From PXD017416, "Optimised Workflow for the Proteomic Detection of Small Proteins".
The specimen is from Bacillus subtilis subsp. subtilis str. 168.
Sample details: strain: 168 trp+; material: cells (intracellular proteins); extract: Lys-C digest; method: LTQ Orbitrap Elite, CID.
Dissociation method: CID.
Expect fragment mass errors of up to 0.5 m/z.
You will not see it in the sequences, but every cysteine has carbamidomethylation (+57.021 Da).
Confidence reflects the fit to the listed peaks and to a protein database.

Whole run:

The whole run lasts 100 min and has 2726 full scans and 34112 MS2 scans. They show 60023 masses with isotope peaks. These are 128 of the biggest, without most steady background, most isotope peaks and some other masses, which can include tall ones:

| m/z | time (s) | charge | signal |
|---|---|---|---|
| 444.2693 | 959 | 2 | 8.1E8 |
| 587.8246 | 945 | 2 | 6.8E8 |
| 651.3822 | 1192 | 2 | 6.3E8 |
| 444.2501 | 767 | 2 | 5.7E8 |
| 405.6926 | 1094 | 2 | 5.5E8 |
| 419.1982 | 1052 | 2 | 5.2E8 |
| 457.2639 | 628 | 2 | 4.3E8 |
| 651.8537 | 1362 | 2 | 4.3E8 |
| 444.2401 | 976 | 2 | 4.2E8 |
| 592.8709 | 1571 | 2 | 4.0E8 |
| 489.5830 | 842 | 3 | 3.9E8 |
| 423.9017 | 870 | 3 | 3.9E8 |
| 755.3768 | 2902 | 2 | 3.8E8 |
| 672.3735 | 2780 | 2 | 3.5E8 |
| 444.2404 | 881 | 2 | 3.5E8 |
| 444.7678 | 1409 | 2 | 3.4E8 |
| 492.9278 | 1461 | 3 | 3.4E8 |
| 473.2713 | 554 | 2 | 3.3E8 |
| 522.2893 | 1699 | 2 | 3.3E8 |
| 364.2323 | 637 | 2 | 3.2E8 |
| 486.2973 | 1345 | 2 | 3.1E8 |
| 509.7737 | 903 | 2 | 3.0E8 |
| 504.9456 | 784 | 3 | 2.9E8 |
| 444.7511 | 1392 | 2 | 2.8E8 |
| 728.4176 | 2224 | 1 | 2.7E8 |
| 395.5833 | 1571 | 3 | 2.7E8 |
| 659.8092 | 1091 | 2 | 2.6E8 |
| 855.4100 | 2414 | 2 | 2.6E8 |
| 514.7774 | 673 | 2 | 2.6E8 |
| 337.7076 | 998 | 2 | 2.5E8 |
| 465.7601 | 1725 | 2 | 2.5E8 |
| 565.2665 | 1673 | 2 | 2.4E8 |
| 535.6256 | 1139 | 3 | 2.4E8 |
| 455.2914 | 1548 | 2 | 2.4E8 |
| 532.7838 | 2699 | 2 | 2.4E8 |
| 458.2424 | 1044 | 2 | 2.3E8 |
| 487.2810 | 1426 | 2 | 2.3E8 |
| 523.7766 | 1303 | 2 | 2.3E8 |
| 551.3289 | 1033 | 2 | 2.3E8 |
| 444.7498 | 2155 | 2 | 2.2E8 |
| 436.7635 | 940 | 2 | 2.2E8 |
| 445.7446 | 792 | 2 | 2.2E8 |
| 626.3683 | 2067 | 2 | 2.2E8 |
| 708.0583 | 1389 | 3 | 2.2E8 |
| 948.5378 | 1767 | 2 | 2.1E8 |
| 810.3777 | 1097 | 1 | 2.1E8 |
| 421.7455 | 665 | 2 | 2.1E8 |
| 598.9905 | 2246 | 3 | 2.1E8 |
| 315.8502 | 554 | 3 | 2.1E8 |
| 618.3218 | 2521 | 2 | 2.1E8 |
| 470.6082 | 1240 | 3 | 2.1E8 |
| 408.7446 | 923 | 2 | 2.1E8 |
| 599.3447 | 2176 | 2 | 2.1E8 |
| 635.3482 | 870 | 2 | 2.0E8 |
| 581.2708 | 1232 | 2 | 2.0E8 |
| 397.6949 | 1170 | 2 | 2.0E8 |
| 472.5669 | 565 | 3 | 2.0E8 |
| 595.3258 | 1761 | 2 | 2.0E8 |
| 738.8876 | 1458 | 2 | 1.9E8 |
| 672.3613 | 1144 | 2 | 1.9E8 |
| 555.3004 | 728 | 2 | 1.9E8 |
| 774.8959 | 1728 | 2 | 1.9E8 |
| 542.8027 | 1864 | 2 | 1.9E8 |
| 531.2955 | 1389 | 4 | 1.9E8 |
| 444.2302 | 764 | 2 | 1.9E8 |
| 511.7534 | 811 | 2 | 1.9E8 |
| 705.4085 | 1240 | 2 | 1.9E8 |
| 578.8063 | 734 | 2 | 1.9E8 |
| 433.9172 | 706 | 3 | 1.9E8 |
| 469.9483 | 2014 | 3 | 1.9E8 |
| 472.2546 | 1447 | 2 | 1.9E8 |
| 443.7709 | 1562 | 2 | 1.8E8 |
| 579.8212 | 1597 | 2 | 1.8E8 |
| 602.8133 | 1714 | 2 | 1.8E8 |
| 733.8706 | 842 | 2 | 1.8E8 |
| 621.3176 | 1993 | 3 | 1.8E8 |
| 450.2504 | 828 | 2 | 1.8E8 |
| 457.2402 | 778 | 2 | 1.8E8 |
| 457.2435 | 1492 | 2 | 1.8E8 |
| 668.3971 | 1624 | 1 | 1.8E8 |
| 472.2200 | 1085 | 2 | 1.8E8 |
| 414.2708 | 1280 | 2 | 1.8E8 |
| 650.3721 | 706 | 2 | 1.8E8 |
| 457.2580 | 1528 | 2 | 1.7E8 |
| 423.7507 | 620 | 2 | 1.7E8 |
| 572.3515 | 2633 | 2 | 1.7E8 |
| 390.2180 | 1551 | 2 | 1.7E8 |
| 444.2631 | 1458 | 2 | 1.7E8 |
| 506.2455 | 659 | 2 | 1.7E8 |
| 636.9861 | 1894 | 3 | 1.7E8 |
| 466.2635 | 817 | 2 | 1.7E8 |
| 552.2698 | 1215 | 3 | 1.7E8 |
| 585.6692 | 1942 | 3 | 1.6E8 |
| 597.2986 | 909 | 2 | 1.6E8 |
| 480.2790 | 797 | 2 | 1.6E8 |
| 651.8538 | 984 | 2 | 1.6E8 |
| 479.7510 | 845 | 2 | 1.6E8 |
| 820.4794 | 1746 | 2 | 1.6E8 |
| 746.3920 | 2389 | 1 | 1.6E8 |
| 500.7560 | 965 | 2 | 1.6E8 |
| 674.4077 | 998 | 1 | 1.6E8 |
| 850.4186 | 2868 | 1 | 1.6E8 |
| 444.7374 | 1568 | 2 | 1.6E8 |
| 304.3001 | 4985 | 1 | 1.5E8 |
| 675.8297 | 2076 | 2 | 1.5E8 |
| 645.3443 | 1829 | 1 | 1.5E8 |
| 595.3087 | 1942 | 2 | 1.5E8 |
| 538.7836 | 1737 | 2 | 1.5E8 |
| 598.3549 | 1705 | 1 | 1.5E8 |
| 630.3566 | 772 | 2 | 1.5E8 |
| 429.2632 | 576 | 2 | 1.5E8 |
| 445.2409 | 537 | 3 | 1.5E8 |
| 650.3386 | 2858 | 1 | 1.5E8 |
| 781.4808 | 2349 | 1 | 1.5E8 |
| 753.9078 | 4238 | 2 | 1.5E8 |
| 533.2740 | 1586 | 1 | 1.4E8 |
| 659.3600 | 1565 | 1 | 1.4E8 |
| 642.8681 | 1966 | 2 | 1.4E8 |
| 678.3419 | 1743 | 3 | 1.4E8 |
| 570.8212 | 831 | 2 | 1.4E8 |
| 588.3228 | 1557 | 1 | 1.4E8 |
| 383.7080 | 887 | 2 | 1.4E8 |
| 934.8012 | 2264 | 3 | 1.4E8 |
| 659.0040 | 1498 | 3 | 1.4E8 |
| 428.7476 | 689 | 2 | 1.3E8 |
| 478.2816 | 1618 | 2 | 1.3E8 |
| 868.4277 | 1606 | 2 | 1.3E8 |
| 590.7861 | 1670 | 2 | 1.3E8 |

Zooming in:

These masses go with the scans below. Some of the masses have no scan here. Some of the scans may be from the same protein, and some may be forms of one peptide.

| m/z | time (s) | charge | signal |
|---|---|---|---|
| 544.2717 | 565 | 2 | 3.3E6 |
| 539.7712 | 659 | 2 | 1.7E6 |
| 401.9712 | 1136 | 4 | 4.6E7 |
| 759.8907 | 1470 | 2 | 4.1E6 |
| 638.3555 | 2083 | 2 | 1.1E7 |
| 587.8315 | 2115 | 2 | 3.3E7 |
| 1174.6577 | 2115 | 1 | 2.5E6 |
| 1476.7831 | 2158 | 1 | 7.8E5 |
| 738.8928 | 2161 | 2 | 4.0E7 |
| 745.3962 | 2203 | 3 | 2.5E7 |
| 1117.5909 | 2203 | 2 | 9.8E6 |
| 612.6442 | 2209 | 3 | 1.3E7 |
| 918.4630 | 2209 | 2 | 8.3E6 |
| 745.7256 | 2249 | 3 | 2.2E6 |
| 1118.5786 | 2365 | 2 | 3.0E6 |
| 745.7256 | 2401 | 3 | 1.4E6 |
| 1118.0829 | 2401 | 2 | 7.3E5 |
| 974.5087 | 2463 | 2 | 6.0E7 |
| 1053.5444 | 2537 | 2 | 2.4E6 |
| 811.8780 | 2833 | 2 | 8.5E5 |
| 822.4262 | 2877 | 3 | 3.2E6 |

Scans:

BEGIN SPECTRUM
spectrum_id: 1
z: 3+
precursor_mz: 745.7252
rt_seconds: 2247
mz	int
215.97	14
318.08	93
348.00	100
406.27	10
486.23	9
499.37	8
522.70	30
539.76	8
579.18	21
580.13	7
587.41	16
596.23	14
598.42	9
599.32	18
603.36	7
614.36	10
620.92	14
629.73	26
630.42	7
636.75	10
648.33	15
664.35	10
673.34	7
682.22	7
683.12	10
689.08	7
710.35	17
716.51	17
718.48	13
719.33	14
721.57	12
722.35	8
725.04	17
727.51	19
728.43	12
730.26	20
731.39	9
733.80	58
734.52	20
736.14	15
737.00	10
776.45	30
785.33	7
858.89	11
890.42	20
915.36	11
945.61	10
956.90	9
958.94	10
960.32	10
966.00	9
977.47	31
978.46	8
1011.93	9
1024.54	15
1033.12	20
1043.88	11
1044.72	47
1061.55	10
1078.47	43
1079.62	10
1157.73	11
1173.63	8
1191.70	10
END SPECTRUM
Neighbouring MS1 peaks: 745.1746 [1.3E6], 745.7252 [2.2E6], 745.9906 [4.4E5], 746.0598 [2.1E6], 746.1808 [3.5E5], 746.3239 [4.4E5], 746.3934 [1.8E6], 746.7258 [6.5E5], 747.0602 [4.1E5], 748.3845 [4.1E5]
Candidate peptides:
  AVIERFNN[Deamidated]VLTSNGAEITGTK: 45%
  AVIERFN[Deamidated]NVLTSNGAEITGTK: 45%
The doubt is over which residue is modified.
Protein: Small ribosomal subunit protein bS6 (rpsF, P21468)
Matched peaks under the best match:
y4: 406.27
y6 +EI: 648.33
y7 +A: 719.33
y8 +G: 776.45
y9 +N: 890.42
y10 +S: 977.47
y11 +T: 1078.47
y11^2+: 539.76
y12 +L: 1191.70
y12^2+: 596.23
y19^2+: 1033.12
y19^3+: 689.08
b9^2+: 522.70
b10 +L: 1157.73
b10^2+: 579.18
b11^2+ +T: 629.73
b12^2+ +S: 673.34
b13^2+ +N: 730.26
b16^2+ +GAE: 858.89
b17^2+ +I: 915.36
b18^2+ +T: 966.00
y12-H2O: 1173.63
y12-H2O^2+: 587.41
b11-H2O^2+: 620.92
b12-H2O^2+: 664.35
b13-H2O^2+: 721.57
b15-H2O^2+: 785.33
b20^2+ or b9: 1044.72
y10 isotope: 978.46
y11 isotope: 1079.62

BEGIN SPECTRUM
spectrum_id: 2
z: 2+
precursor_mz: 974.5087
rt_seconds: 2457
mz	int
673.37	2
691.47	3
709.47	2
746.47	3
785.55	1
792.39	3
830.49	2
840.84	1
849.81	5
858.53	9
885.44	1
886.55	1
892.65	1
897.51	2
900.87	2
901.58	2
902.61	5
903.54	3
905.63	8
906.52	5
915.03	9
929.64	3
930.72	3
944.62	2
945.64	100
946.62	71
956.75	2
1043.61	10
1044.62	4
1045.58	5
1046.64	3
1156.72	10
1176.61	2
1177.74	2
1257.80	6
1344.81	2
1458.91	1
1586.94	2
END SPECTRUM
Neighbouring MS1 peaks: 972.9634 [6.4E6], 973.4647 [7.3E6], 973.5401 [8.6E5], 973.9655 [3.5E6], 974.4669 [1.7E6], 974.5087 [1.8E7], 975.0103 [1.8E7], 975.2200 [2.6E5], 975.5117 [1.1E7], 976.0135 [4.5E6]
Candidate peptides:
  AVIERFNNVLTSNGAEIT: 99%
Protein: Small ribosomal subunit protein bS6 (rpsF, P21468)
Matched peaks:
y7: 691.47
y8 +T: 792.39
y9 +L: 905.63
b7: 830.49
b8 +N: 944.62
b9 +V: 1043.61
b10 +L: 1156.72
b11 +T: 1257.80
b12 +S: 1344.81
b13 +N: 1458.91
b15 +GA: 1586.94
b16^2+ +E: 858.53
b17^2+ +I: 915.03
y9 isotope: 906.52
b9 isotope: 1044.62

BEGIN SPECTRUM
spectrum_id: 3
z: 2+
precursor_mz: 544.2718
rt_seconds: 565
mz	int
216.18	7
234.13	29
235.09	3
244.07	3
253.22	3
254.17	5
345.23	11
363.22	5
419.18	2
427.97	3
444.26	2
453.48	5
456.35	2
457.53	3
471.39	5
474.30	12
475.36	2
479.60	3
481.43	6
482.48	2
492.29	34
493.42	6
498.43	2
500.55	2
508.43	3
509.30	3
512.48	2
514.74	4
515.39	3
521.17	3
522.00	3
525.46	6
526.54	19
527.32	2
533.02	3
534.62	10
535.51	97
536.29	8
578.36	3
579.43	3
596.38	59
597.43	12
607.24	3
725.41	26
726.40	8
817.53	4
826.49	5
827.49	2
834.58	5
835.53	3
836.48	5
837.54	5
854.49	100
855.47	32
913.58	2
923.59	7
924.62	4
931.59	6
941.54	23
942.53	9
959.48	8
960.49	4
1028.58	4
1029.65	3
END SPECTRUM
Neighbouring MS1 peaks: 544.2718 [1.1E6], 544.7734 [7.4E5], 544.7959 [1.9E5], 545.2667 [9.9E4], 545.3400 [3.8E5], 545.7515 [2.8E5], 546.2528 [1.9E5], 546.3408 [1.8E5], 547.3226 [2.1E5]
Candidate peptides:
  RPNIDEESK: 99%
Protein: Small ribosomal subunit protein bS6 (rpsF, P21468)
Matched peaks:
y2 +SK: 234.13
y3 +E: 363.22
y4 +E: 492.29
y5 +D: 607.24
y8 +PNI: 931.59
b2 +RP: 254.17
b4 +NI: 481.43
b5 +D: 596.38
b6 +E: 725.41
b7 +E: 854.49
b8 +S: 941.54
y2-H2O: 216.18
y3-H2O: 345.23
y4-H2O: 474.30
b5-H2O: 578.36
b5-NH3: 579.43
b7-H2O: 836.48
a7: 826.49
parent-H2O^2+: 535.51
y4-H2O isotope: 475.36
b4 isotope: 482.48
y4 isotope: 493.42
b5 isotope: 597.43
b6 isotope: 726.40
b7 isotope: 855.47
b8 isotope: 942.53

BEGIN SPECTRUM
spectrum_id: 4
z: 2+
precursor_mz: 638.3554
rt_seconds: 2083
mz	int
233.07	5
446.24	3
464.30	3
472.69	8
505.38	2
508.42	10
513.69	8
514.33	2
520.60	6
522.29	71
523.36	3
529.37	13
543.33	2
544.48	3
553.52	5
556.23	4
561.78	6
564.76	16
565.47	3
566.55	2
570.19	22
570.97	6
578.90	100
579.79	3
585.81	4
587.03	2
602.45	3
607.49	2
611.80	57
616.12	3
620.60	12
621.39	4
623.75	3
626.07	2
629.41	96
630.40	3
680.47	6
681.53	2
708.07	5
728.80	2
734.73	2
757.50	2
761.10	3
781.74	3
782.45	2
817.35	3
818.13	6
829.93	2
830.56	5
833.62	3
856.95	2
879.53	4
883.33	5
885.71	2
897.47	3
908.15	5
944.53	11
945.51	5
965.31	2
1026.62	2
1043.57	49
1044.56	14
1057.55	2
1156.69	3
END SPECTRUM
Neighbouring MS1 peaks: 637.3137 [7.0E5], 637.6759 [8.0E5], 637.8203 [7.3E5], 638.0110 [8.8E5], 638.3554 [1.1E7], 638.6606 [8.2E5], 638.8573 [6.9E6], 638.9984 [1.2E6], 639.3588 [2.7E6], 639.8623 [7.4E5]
Against scan 2, the neutral mass is about 672.31 Da lighter. The peaks in common include scan 2's b7, b8, b9 and b10. Shifted by that mass, divided by the ion's charge: scan 2's b16^2+ to 522.29 (b9^2+ here), b17^2+ to 578.90 (b10^2+ here), y9 to 233.07 (y2 here).
Candidate peptides:
  AVIERFNNVLT: 99%
Protein: Small ribosomal subunit protein bS6 (rpsF, P21468)
Matched peaks:
y2 +LT: 233.07
y4 +NV: 446.24
b7: 830.56
b8 +N: 944.53
b8^2+: 472.69
b9 +V: 1043.57
b9^2+: 522.29
b10 +L: 1156.69
b10^2+: 578.90
y5-NH3: 543.33
b9-NH3: 1026.62
b10-H2O^2+ or b10-NH3^2+: 570.19
parent-H2O^2+: 629.41
b8 isotope: 945.51
b9 isotope: 1044.56

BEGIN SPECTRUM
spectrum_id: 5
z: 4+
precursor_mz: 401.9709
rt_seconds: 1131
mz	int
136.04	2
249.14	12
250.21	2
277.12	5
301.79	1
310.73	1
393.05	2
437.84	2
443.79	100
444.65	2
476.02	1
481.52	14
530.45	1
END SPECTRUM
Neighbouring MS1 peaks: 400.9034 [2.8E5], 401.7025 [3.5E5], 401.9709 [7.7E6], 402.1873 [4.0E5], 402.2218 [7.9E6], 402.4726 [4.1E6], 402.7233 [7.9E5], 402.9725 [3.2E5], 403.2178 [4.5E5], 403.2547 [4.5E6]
Candidate peptides:
  YIIRPNIDEESKK: 75%
Protein: Small ribosomal subunit protein bS6 (rpsF, P21468), if the peptide is right
Matched peaks:
y11^3+: 443.79
b2 +YI: 277.12
a2: 249.14
y12^3+ or y8^2+: 481.52

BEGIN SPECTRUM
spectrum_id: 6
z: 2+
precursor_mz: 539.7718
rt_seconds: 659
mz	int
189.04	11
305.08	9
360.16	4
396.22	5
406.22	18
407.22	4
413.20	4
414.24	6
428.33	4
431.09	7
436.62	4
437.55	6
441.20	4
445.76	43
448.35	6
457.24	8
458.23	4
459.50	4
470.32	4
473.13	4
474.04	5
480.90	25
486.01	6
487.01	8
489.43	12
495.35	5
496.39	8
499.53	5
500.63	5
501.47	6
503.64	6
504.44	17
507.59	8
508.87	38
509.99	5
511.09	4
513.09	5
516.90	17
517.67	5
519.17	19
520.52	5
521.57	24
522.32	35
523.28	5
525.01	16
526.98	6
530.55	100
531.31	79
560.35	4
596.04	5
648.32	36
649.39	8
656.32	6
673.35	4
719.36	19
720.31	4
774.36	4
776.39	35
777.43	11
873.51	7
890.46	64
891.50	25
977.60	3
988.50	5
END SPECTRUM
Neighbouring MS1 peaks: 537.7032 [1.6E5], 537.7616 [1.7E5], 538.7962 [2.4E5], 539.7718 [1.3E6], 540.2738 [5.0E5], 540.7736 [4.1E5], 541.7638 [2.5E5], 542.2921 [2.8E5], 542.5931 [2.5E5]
Candidate peptides:
  TSNGAEITGTK: 99%
Protein: Small ribosomal subunit protein bS6 (rpsF, P21468)
Matched peaks:
y3 +GTK: 305.08
y4 +T: 406.22
y5 +I: 519.17
y6 +E: 648.32
y7 +A: 719.36
y8 +G: 776.39
y9 +N: 890.46
y9^2+: 445.76
y10 +S: 977.60
y10^2+: 489.43
b2 +TS: 189.04
b4 +NG: 360.16
b5 +A: 431.09
b6 +E: 560.35
b7 +I: 673.35
b8 +T: 774.36
b5-H2O: 413.20
b7-NH3: 656.32
parent-H2O^2+: 530.55
y4 isotope: 407.22
y6 isotope: 649.39
y7 isotope: 720.31
y8 isotope: 777.43
y9 isotope: 891.50

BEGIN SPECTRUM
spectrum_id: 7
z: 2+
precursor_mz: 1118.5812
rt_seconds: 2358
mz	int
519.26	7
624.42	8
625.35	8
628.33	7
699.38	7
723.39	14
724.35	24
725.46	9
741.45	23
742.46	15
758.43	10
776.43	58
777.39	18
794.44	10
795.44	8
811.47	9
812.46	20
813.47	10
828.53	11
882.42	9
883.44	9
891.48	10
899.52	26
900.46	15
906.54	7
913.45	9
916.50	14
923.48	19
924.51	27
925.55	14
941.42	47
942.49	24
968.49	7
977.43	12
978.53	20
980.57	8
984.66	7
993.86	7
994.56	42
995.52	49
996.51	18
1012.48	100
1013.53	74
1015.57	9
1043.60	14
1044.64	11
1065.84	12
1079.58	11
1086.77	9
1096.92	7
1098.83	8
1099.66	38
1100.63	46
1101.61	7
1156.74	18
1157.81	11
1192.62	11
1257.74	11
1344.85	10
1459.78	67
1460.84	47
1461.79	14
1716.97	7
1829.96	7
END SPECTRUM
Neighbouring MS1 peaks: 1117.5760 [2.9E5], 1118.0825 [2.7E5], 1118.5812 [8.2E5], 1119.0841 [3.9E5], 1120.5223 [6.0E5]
Candidate peptides:
  AVIERFNNVLTSN[Deamidated]GAEITGTK isolated at M+1: 80%
Protein: Small ribosomal subunit protein bS6 (rpsF, P21468), if the peptide is right
Matched peaks:
y5: 519.26
y8 +GAE: 776.43
y9 +N[Deamidated]: 891.48
y10 +S: 978.53
y11 +T: 1079.58
y12 +L: 1192.62
b9: 1043.60
b10 +L: 1156.74
b11 +T: 1257.74
b12 +S: 1344.85
b13 +N[Deamidated]: 1459.78
b15^2+ +GA: 794.44
b16 +E: 1716.97
b17 +I: 1829.96
b19^2+ +TG: 994.56
y8-H2O: 758.43
b6-NH3: 699.38
b7-H2O: 812.46
b17-H2O^2+: 906.54
a8: 916.50
a9: 1015.57
y8 isotope: 777.39
b9 isotope: 1044.64
b10 isotope: 1157.81
b13 isotope: 1460.84

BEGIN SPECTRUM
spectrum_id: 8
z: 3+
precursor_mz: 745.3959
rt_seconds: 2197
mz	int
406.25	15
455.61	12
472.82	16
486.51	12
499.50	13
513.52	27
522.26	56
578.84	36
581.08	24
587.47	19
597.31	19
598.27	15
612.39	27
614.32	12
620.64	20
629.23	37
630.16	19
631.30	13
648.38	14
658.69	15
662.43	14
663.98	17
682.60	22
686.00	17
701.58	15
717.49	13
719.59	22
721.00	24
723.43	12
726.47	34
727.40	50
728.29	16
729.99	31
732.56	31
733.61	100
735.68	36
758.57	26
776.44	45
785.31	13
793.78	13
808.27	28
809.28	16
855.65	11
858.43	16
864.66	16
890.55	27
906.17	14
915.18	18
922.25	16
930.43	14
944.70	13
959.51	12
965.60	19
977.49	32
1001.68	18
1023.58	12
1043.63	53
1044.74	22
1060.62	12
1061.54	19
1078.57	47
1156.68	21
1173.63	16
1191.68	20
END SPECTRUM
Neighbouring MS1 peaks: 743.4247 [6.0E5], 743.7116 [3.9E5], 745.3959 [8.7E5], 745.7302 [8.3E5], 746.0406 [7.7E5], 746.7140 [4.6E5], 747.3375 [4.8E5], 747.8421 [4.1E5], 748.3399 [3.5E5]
Relative to scan 2, the neutral mass is about 286.16 Da heavier. Shared peaks include that scan's b9, b10, b16^2+ and b17^2+. Shifted by that mass: that scan's y7 to 977.49 (y10 here), y8 to 1078.57 (y11 here), y9 to 1191.68 (y12 here).
Candidate peptides:
  AVIERFNNVLTSNGAEITGTK: 99%
Protein: Small ribosomal subunit protein bS6 (rpsF, P21468)
Matched peaks:
y4: 406.25
y6 +EI: 648.38
y8 +GA: 776.44
y9 +N: 890.55
y10 +S: 977.49
y11 +T: 1078.57
y12 +L: 1191.68
b8^2+: 472.82
b9 +V: 1043.63
b9^2+: 522.26
b10 +L: 1156.68
b10^2+: 578.84
b11^2+ +T: 629.23
b13^2+ +SN: 729.99
b14^2+ +G: 758.57
b16^2+ +AE: 858.43
b17^2+ +I: 915.18
b18^2+ +T: 965.60
y11-NH3: 1061.54
b17-H2O^2+: 906.17

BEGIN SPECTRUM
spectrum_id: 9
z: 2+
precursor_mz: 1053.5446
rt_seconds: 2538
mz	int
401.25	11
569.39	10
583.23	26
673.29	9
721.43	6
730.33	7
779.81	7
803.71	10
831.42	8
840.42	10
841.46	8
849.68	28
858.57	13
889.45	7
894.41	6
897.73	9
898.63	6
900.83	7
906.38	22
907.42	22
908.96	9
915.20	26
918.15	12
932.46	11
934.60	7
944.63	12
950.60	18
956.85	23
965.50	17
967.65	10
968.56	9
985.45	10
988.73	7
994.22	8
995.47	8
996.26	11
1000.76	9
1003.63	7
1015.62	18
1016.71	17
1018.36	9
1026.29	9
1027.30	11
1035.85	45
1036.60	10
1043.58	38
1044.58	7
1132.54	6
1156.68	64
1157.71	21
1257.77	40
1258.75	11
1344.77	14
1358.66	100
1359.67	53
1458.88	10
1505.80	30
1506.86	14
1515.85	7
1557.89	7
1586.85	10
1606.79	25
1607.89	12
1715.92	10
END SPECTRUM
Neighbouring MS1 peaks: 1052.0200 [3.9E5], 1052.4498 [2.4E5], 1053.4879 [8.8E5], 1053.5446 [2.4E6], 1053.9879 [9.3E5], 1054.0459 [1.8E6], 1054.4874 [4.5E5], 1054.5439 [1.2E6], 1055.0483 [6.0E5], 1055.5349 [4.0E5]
Against scan 8, the neutral mass is about 128.09 Da lighter. Recurring here: that scan's b9, b10, b16^2+ and b17^2+. Shifted by that mass: scan 8's y11 to 950.60 (y10 here).
Candidate peptides:
  AVIERFNNVLTSNGAEITGT: 99%
Protein: Small ribosomal subunit protein bS6 (rpsF, P21468)
Matched peaks:
y10: 950.60
y19^2+: 1018.36
b5: 569.39
b8 +FNN: 944.63
b9 +V: 1043.58
b10 +L: 1156.68
b11 +T: 1257.77
b12 +S: 1344.77
b13 +N: 1458.88
b14 +G: 1515.85
b15 +A: 1586.85
b16 +E: 1715.92
b16^2+: 858.57
b17^2+ +I: 915.20
b19^2+ +TG: 994.22
y9-H2O: 831.42
y10-H2O: 932.46
a9: 1015.62
b10 isotope: 1157.71
b11 isotope: 1258.75

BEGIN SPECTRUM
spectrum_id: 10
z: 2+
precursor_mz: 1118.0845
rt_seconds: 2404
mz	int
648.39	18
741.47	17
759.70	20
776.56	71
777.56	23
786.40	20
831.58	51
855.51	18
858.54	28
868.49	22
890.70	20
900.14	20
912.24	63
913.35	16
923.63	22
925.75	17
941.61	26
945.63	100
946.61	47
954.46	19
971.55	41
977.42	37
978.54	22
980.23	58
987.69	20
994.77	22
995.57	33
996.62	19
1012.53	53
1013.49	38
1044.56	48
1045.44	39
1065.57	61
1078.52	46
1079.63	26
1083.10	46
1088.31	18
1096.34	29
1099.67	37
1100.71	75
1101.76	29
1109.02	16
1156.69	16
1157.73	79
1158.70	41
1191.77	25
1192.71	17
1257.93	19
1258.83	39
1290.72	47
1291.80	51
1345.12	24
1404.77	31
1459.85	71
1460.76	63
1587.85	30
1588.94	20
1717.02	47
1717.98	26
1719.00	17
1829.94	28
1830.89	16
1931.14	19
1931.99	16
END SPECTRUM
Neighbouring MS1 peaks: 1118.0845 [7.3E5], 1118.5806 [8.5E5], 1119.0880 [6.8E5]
Relative to scan 8, the neutral mass is about 0.99 Da heavier. Recurring here: scan 8's y6, y8, y9, y10, y11 and y12.
Candidate peptides:
  AVIERFN[Deamidated]NVLTSNGAEITGTK: 85%
  AVIERFNN[Deamidated]VLTSNGAEITGTK: 5%
The doubt is over which residue is modified.
Protein: Small ribosomal subunit protein bS6 (rpsF, P21468)
Matched peaks under the best match:
y6: 648.39
y8 +GA: 776.56
y9 +N: 890.70
y10 +S: 977.42
y11 +T: 1078.52
y12 +L: 1191.77
y13 +V: 1290.72
y14 +N: 1404.77
y17^2+ +RFN[Deamidated]: 912.24
b7: 831.58
b8 +N: 945.63
b9 +V: 1044.56
b10 +L: 1157.73
b11 +T: 1258.83
b13 +SN: 1459.85
b15 +GA: 1587.85
b16 +E: 1717.02
b17 +I: 1829.94
b18 +T: 1931.14
b19^2+ +G: 994.77
parent-H2O^2+: 1109.02
y8 isotope: 777.56
b8 isotope: 946.61
y10 isotope: 978.54
b9 isotope: 1045.44
y11 isotope: 1079.63
b10 isotope: 1158.70
y12 isotope: 1192.71
b13 isotope: 1460.76
b15 isotope: 1588.94
b16 isotope: 1717.98
b17 isotope: 1830.89
b18 isotope: 1931.99

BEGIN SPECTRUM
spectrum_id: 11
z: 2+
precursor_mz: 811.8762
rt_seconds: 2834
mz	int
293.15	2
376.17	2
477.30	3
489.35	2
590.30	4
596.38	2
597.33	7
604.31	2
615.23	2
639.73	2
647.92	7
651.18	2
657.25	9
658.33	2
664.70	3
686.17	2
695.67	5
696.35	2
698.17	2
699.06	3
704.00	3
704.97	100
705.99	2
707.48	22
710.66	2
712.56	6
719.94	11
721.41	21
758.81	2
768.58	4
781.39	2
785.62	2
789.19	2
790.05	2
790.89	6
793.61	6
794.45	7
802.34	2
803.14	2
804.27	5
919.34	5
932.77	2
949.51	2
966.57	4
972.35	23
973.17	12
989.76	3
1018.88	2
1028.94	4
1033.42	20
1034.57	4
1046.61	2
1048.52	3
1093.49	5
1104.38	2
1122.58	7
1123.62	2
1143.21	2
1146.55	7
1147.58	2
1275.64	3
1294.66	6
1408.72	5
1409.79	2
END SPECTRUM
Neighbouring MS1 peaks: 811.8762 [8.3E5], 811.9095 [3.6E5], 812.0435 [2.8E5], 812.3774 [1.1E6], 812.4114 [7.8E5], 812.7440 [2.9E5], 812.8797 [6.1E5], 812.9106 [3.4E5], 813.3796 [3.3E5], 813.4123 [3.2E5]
Candidate peptides:
  LAYEINDFRDGFY: 99%
Protein: Small ribosomal subunit protein bS6 (rpsF, P21468)
Matched peaks:
y5: 657.25
y6 +F: 804.27
y7 +D: 919.34
y8 +N: 1033.42
y9 +I: 1146.55
y10 +E: 1275.64
y11^2+ +Y: 719.94
b4: 477.30
b5 +I: 590.30
b8 +NDF: 966.57
b9 +R: 1122.58
b11 +DG: 1294.66
b12^2+ +F: 721.41
b7-NH3: 802.34
y5 isotope: 658.33
y8 isotope: 1034.57
b9 isotope: 1123.62
y9 isotope: 1147.58

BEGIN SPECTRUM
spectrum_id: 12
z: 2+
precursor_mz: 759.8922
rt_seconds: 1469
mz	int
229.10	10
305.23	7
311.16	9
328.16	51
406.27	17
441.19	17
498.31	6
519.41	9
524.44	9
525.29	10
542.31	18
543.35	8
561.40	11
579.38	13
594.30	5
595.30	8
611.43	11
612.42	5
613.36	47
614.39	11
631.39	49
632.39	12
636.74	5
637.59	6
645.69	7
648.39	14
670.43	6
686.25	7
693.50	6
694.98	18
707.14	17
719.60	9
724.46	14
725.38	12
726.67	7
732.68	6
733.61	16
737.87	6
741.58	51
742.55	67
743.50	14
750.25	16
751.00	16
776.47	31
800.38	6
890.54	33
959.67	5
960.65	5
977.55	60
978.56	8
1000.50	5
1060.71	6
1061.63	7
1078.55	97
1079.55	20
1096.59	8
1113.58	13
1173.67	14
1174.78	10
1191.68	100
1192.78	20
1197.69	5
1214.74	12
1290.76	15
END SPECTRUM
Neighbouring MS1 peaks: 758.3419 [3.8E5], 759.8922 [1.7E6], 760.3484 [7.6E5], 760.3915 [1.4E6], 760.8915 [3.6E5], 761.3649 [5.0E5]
Relative to scan 6, this peptide measures about 440.24 Da heavier. The peaks in common include scan 6's y3, y4, y5, y6, y8, y9 and y10. Moved by the same mass: scan 6's b4 to 800.38 (b8 here), b6 to 1000.50 (b10 here), b7 to 1113.58 (b11 here), b8 to 1214.74 (b12 here).
Candidate peptides:
  NNVLTSNGAEITGTK: 99%
Protein: Small ribosomal subunit protein bS6 (rpsF, P21468)
Matched peaks:
y3 +GTK: 305.23
y4 +T: 406.27
y5 +I: 519.41
y6 +E: 648.39
y8 +GA: 776.47
y9 +N: 890.54
y10 +S: 977.55
y11 +T: 1078.55
y12 +L: 1191.68
y13 +V: 1290.76
b2 +NN: 229.10
b3 +V: 328.16
b4 +L: 441.19
b5 +T: 542.31
b8 +SNG: 800.38
b10 +AE: 1000.50
b11 +I: 1113.58
b12 +T: 1214.74
y6-NH3: 631.39
y10-H2O: 959.67
y10-NH3: 960.65
y11-H2O: 1060.71
y11-NH3: 1061.63
y12-H2O: 1173.67
b3-NH3: 311.16
b5-H2O: 524.44
b5-NH3: 525.29
b6-H2O: 611.43
b11-NH3: 1096.59
b12-NH3: 1197.69
parent-H2O^2+: 751.00
b5 isotope: 543.35
y6-NH3 isotope: 632.39
y10 isotope: 978.56
y11 isotope: 1079.55
y12-H2O isotope: 1174.78
y12 isotope: 1192.78

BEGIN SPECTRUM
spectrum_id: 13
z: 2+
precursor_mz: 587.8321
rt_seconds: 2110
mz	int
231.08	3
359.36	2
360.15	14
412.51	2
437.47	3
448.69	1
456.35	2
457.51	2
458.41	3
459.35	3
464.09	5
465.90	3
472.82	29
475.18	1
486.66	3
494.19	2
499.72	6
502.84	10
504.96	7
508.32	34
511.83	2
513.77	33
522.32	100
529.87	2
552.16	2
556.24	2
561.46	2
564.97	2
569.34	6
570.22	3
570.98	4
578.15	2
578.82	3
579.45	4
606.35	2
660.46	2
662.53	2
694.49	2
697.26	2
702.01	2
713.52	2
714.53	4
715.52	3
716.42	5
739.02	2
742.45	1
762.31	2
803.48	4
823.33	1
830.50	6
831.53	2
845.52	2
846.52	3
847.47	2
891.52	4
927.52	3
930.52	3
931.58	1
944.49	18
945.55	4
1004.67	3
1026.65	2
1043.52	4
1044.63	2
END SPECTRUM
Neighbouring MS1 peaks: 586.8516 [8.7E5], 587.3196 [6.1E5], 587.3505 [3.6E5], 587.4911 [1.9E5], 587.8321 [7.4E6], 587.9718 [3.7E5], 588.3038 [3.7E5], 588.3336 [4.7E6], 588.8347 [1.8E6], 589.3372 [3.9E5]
Relative to scan 4, the neutral mass is about 101.05 Da lighter. The peaks in common include that scan's b7, b8, b8^2+, b9 and b9^2+.
Candidate peptides:
  AVIERFNNVL: 99%
Protein: Small ribosomal subunit protein bS6 (rpsF, P21468)
Matched peaks:
y2 +VL: 231.08
y7: 891.52
y8 +I: 1004.67
y8^2+: 502.84
b5: 569.34
b6 +F: 716.42
b7 +N: 830.50
b8 +N: 944.49
b8^2+: 472.82
b9 +V: 1043.52
b9^2+: 522.32
b8-NH3: 927.52
parent-H2O^2+: 578.82
b7 isotope: 831.53
b8 isotope: 945.55
b9 isotope: 1044.63

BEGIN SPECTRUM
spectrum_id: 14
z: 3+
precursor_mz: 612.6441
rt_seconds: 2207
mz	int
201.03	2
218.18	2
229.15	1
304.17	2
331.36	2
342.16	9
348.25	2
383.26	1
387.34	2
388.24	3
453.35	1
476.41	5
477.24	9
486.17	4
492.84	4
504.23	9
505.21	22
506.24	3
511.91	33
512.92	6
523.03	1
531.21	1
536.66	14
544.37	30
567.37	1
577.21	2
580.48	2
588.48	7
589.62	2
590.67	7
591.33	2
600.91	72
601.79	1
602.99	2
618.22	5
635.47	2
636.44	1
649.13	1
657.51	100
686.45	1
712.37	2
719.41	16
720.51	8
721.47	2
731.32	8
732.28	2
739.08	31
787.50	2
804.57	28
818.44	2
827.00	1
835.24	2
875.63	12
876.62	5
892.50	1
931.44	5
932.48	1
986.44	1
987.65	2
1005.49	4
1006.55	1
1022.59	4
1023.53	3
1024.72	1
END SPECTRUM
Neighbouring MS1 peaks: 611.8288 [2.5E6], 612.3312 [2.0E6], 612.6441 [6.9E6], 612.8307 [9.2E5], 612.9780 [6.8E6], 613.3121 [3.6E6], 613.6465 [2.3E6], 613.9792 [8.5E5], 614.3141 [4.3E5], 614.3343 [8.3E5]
Candidate peptides:
  EVMYIIRPNIDEESK: 99%
Protein: Small ribosomal subunit protein bS6 (rpsF, P21468)
Matched peaks:
y5^2+: 304.17
y8 +PNI: 931.44
y9^2+ +R: 544.37
y10^2+ +I: 600.91
y11^2+ +I: 657.51
y12^2+ +Y: 739.08
y13^2+ +M: 804.57
y13^3+: 536.66
b3-H2O: 342.16
b4-H2O: 505.21
b5-H2O: 618.22
b6-H2O: 731.32
a2: 201.03
b4-H2O isotope: 506.24
b6-H2O isotope: 732.28
y8 isotope: 932.48

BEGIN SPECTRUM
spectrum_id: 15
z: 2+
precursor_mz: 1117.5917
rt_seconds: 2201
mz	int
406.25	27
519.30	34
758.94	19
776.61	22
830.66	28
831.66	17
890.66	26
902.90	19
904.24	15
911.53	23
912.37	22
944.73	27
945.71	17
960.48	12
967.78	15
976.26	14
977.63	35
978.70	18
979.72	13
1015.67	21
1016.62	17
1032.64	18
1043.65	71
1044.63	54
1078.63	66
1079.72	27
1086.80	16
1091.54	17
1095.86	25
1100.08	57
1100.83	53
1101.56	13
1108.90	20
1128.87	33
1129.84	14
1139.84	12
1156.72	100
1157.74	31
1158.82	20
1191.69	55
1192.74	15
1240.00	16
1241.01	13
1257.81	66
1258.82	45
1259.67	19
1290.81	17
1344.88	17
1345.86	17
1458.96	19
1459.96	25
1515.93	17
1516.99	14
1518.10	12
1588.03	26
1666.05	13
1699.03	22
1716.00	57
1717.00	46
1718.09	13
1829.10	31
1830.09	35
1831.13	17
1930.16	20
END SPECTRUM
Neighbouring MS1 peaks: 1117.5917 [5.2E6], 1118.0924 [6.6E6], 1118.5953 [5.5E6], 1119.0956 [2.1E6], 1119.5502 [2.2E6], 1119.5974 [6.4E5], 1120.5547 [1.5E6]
Same neutral mass as scan 8, in a different charge state and at about the same time. Shared peaks include that scan's b9, b10, y4, y8, y9, y10, y11 and y12.
Candidate peptides:
  AVIERFNNVLTSNGAEITGTK: 99%
Protein: Small ribosomal subunit protein bS6 (rpsF, P21468)
Matched peaks:
y4: 406.25
y5 +I: 519.30
y8 +GAE: 776.61
y9 +N: 890.66
y10 +S: 977.63
y11 +T: 1078.63
y12 +L: 1191.69
y13 +V: 1290.81
y16 +FNN: 1666.05
y17^2+ +R: 911.53
y18^2+ +E: 976.26
y19^2+ +I: 1032.64
b7: 830.66
b8 +N: 944.73
b9 +V: 1043.65
b10 +L: 1156.72
b11 +T: 1257.81
b12 +S: 1344.88
b13 +N: 1458.96
b14 +G: 1515.93
b16 +AE: 1716.00
b17 +I: 1829.10
b18 +T: 1930.16
y10-NH3: 960.48
b16-NH3: 1699.03
a9: 1015.67
parent-H2O^2+: 1108.90
b7 isotope: 831.66
b8 isotope: 945.71
y10 isotope: 978.70
b9 isotope: 1044.63
y11 isotope: 1079.72
b10 isotope: 1157.74
y12 isotope: 1192.74
b11 isotope: 1258.82
b12 isotope: 1345.86
b14 isotope: 1516.99
b16 isotope: 1717.00
b17 isotope: 1830.09

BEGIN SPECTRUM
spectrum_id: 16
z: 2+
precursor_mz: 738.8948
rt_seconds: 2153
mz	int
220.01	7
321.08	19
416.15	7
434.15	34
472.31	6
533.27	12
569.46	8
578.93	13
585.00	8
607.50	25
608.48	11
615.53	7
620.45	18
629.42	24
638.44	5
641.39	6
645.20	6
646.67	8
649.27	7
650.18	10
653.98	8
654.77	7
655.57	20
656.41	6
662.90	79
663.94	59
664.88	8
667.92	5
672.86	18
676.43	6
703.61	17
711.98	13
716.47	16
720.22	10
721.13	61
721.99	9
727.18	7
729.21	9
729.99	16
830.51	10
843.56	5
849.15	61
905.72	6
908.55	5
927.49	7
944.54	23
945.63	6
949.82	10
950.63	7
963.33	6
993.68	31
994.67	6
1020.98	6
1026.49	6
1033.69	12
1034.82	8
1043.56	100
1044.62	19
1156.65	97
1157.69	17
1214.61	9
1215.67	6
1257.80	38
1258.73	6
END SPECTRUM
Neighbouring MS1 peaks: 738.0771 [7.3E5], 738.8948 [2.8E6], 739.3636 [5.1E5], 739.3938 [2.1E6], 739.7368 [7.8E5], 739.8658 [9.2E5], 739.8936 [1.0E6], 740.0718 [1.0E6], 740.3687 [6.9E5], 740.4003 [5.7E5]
Relative to scan 4, this peptide measures about 201.08 Da heavier. Recurring here: scan 4's b7, b8, b9, b10 and b10^2+. Moved by the same mass: that scan's y2 to 434.15 (y4 here).
Candidate peptides:
  AVIERFNNVLTSN: 99%
Protein: Small ribosomal subunit protein bS6 (rpsF, P21468)
Matched peaks:
y2 +SN: 220.01
y3 +T: 321.08
y4 +L: 434.15
y5 +V: 533.27
y8 +FNN: 908.55
y11^2+ +IER: 653.98
y12^2+ +V: 703.61
b5: 569.46
b6 +F: 716.47
b7 +N: 830.51
b8 +N: 944.54
b9 +V: 1043.56
b10 +L: 1156.65
b10^2+: 578.93
b11 +T: 1257.80
b12^2+ +S: 672.86
y4-H2O: 416.15
b8-NH3: 927.49
b9-NH3: 1026.49
b11^2+ or y6-H2O: 629.42
parent-H2O^2+: 729.99
b8 isotope: 945.63
b9 isotope: 1044.62
b10 isotope: 1157.69
b11 isotope: 1258.73

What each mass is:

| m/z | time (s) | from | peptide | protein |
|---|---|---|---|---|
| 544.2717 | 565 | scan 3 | RPNIDEESK | rpsF |
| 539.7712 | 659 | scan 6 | TSNGAEITGTK | rpsF |
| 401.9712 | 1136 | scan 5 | YIIRPNIDEESKK (uncertain) | rpsF, if the peptide is right |
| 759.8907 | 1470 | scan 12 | NNVLTSNGAEITGTK | rpsF |
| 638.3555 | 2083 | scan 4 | AVIERFNNVLT | rpsF |
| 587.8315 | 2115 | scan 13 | AVIERFNNVL | rpsF |
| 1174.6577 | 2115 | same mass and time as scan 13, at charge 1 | AVIERFNNVL | rpsF |
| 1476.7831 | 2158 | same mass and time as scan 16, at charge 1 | AVIERFNNVLTSN | rpsF |
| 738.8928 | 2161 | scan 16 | AVIERFNNVLTSN | rpsF |
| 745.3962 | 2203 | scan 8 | AVIERFNNVLTSNGAEITGTK | rpsF |
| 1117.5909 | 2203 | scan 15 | AVIERFNNVLTSNGAEITGTK | rpsF |
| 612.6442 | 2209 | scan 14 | EVMYIIRPNIDEESK | rpsF |
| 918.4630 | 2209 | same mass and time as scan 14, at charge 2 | EVMYIIRPNIDEESK | rpsF |
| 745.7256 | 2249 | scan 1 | AVIERFNN[Deamidated]VLTSNGAEITGTK (site uncertain) | rpsF |
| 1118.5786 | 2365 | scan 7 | AVIERFNNVLTSN[Deamidated]GAEITGTK isolated at M+1 (uncertain) | rpsF, if the peptide is right |
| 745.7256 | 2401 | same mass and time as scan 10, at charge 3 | AVIERFN[Deamidated]NVLTSNGAEITGTK (site uncertain) | rpsF |
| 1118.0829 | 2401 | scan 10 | AVIERFN[Deamidated]NVLTSNGAEITGTK (site uncertain) | rpsF |
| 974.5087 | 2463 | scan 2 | AVIERFNNVLTSNGAEIT | rpsF |
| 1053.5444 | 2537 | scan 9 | AVIERFNNVLTSNGAEITGT | rpsF |
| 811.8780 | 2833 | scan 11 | LAYEINDFRDGFY | rpsF |
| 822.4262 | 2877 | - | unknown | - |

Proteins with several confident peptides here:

- Scans 1, 2, 3, 4, 6, 8, 9, 10, 11, 12, 13, 14, 15 and 16: 11 peptides of Small ribosomal subunit protein bS6 (rpsF, P21468). These scans cover residues 5-19, 21-41 and 48-60 of its 95 residues. Scans 5 and 7 may belong here too.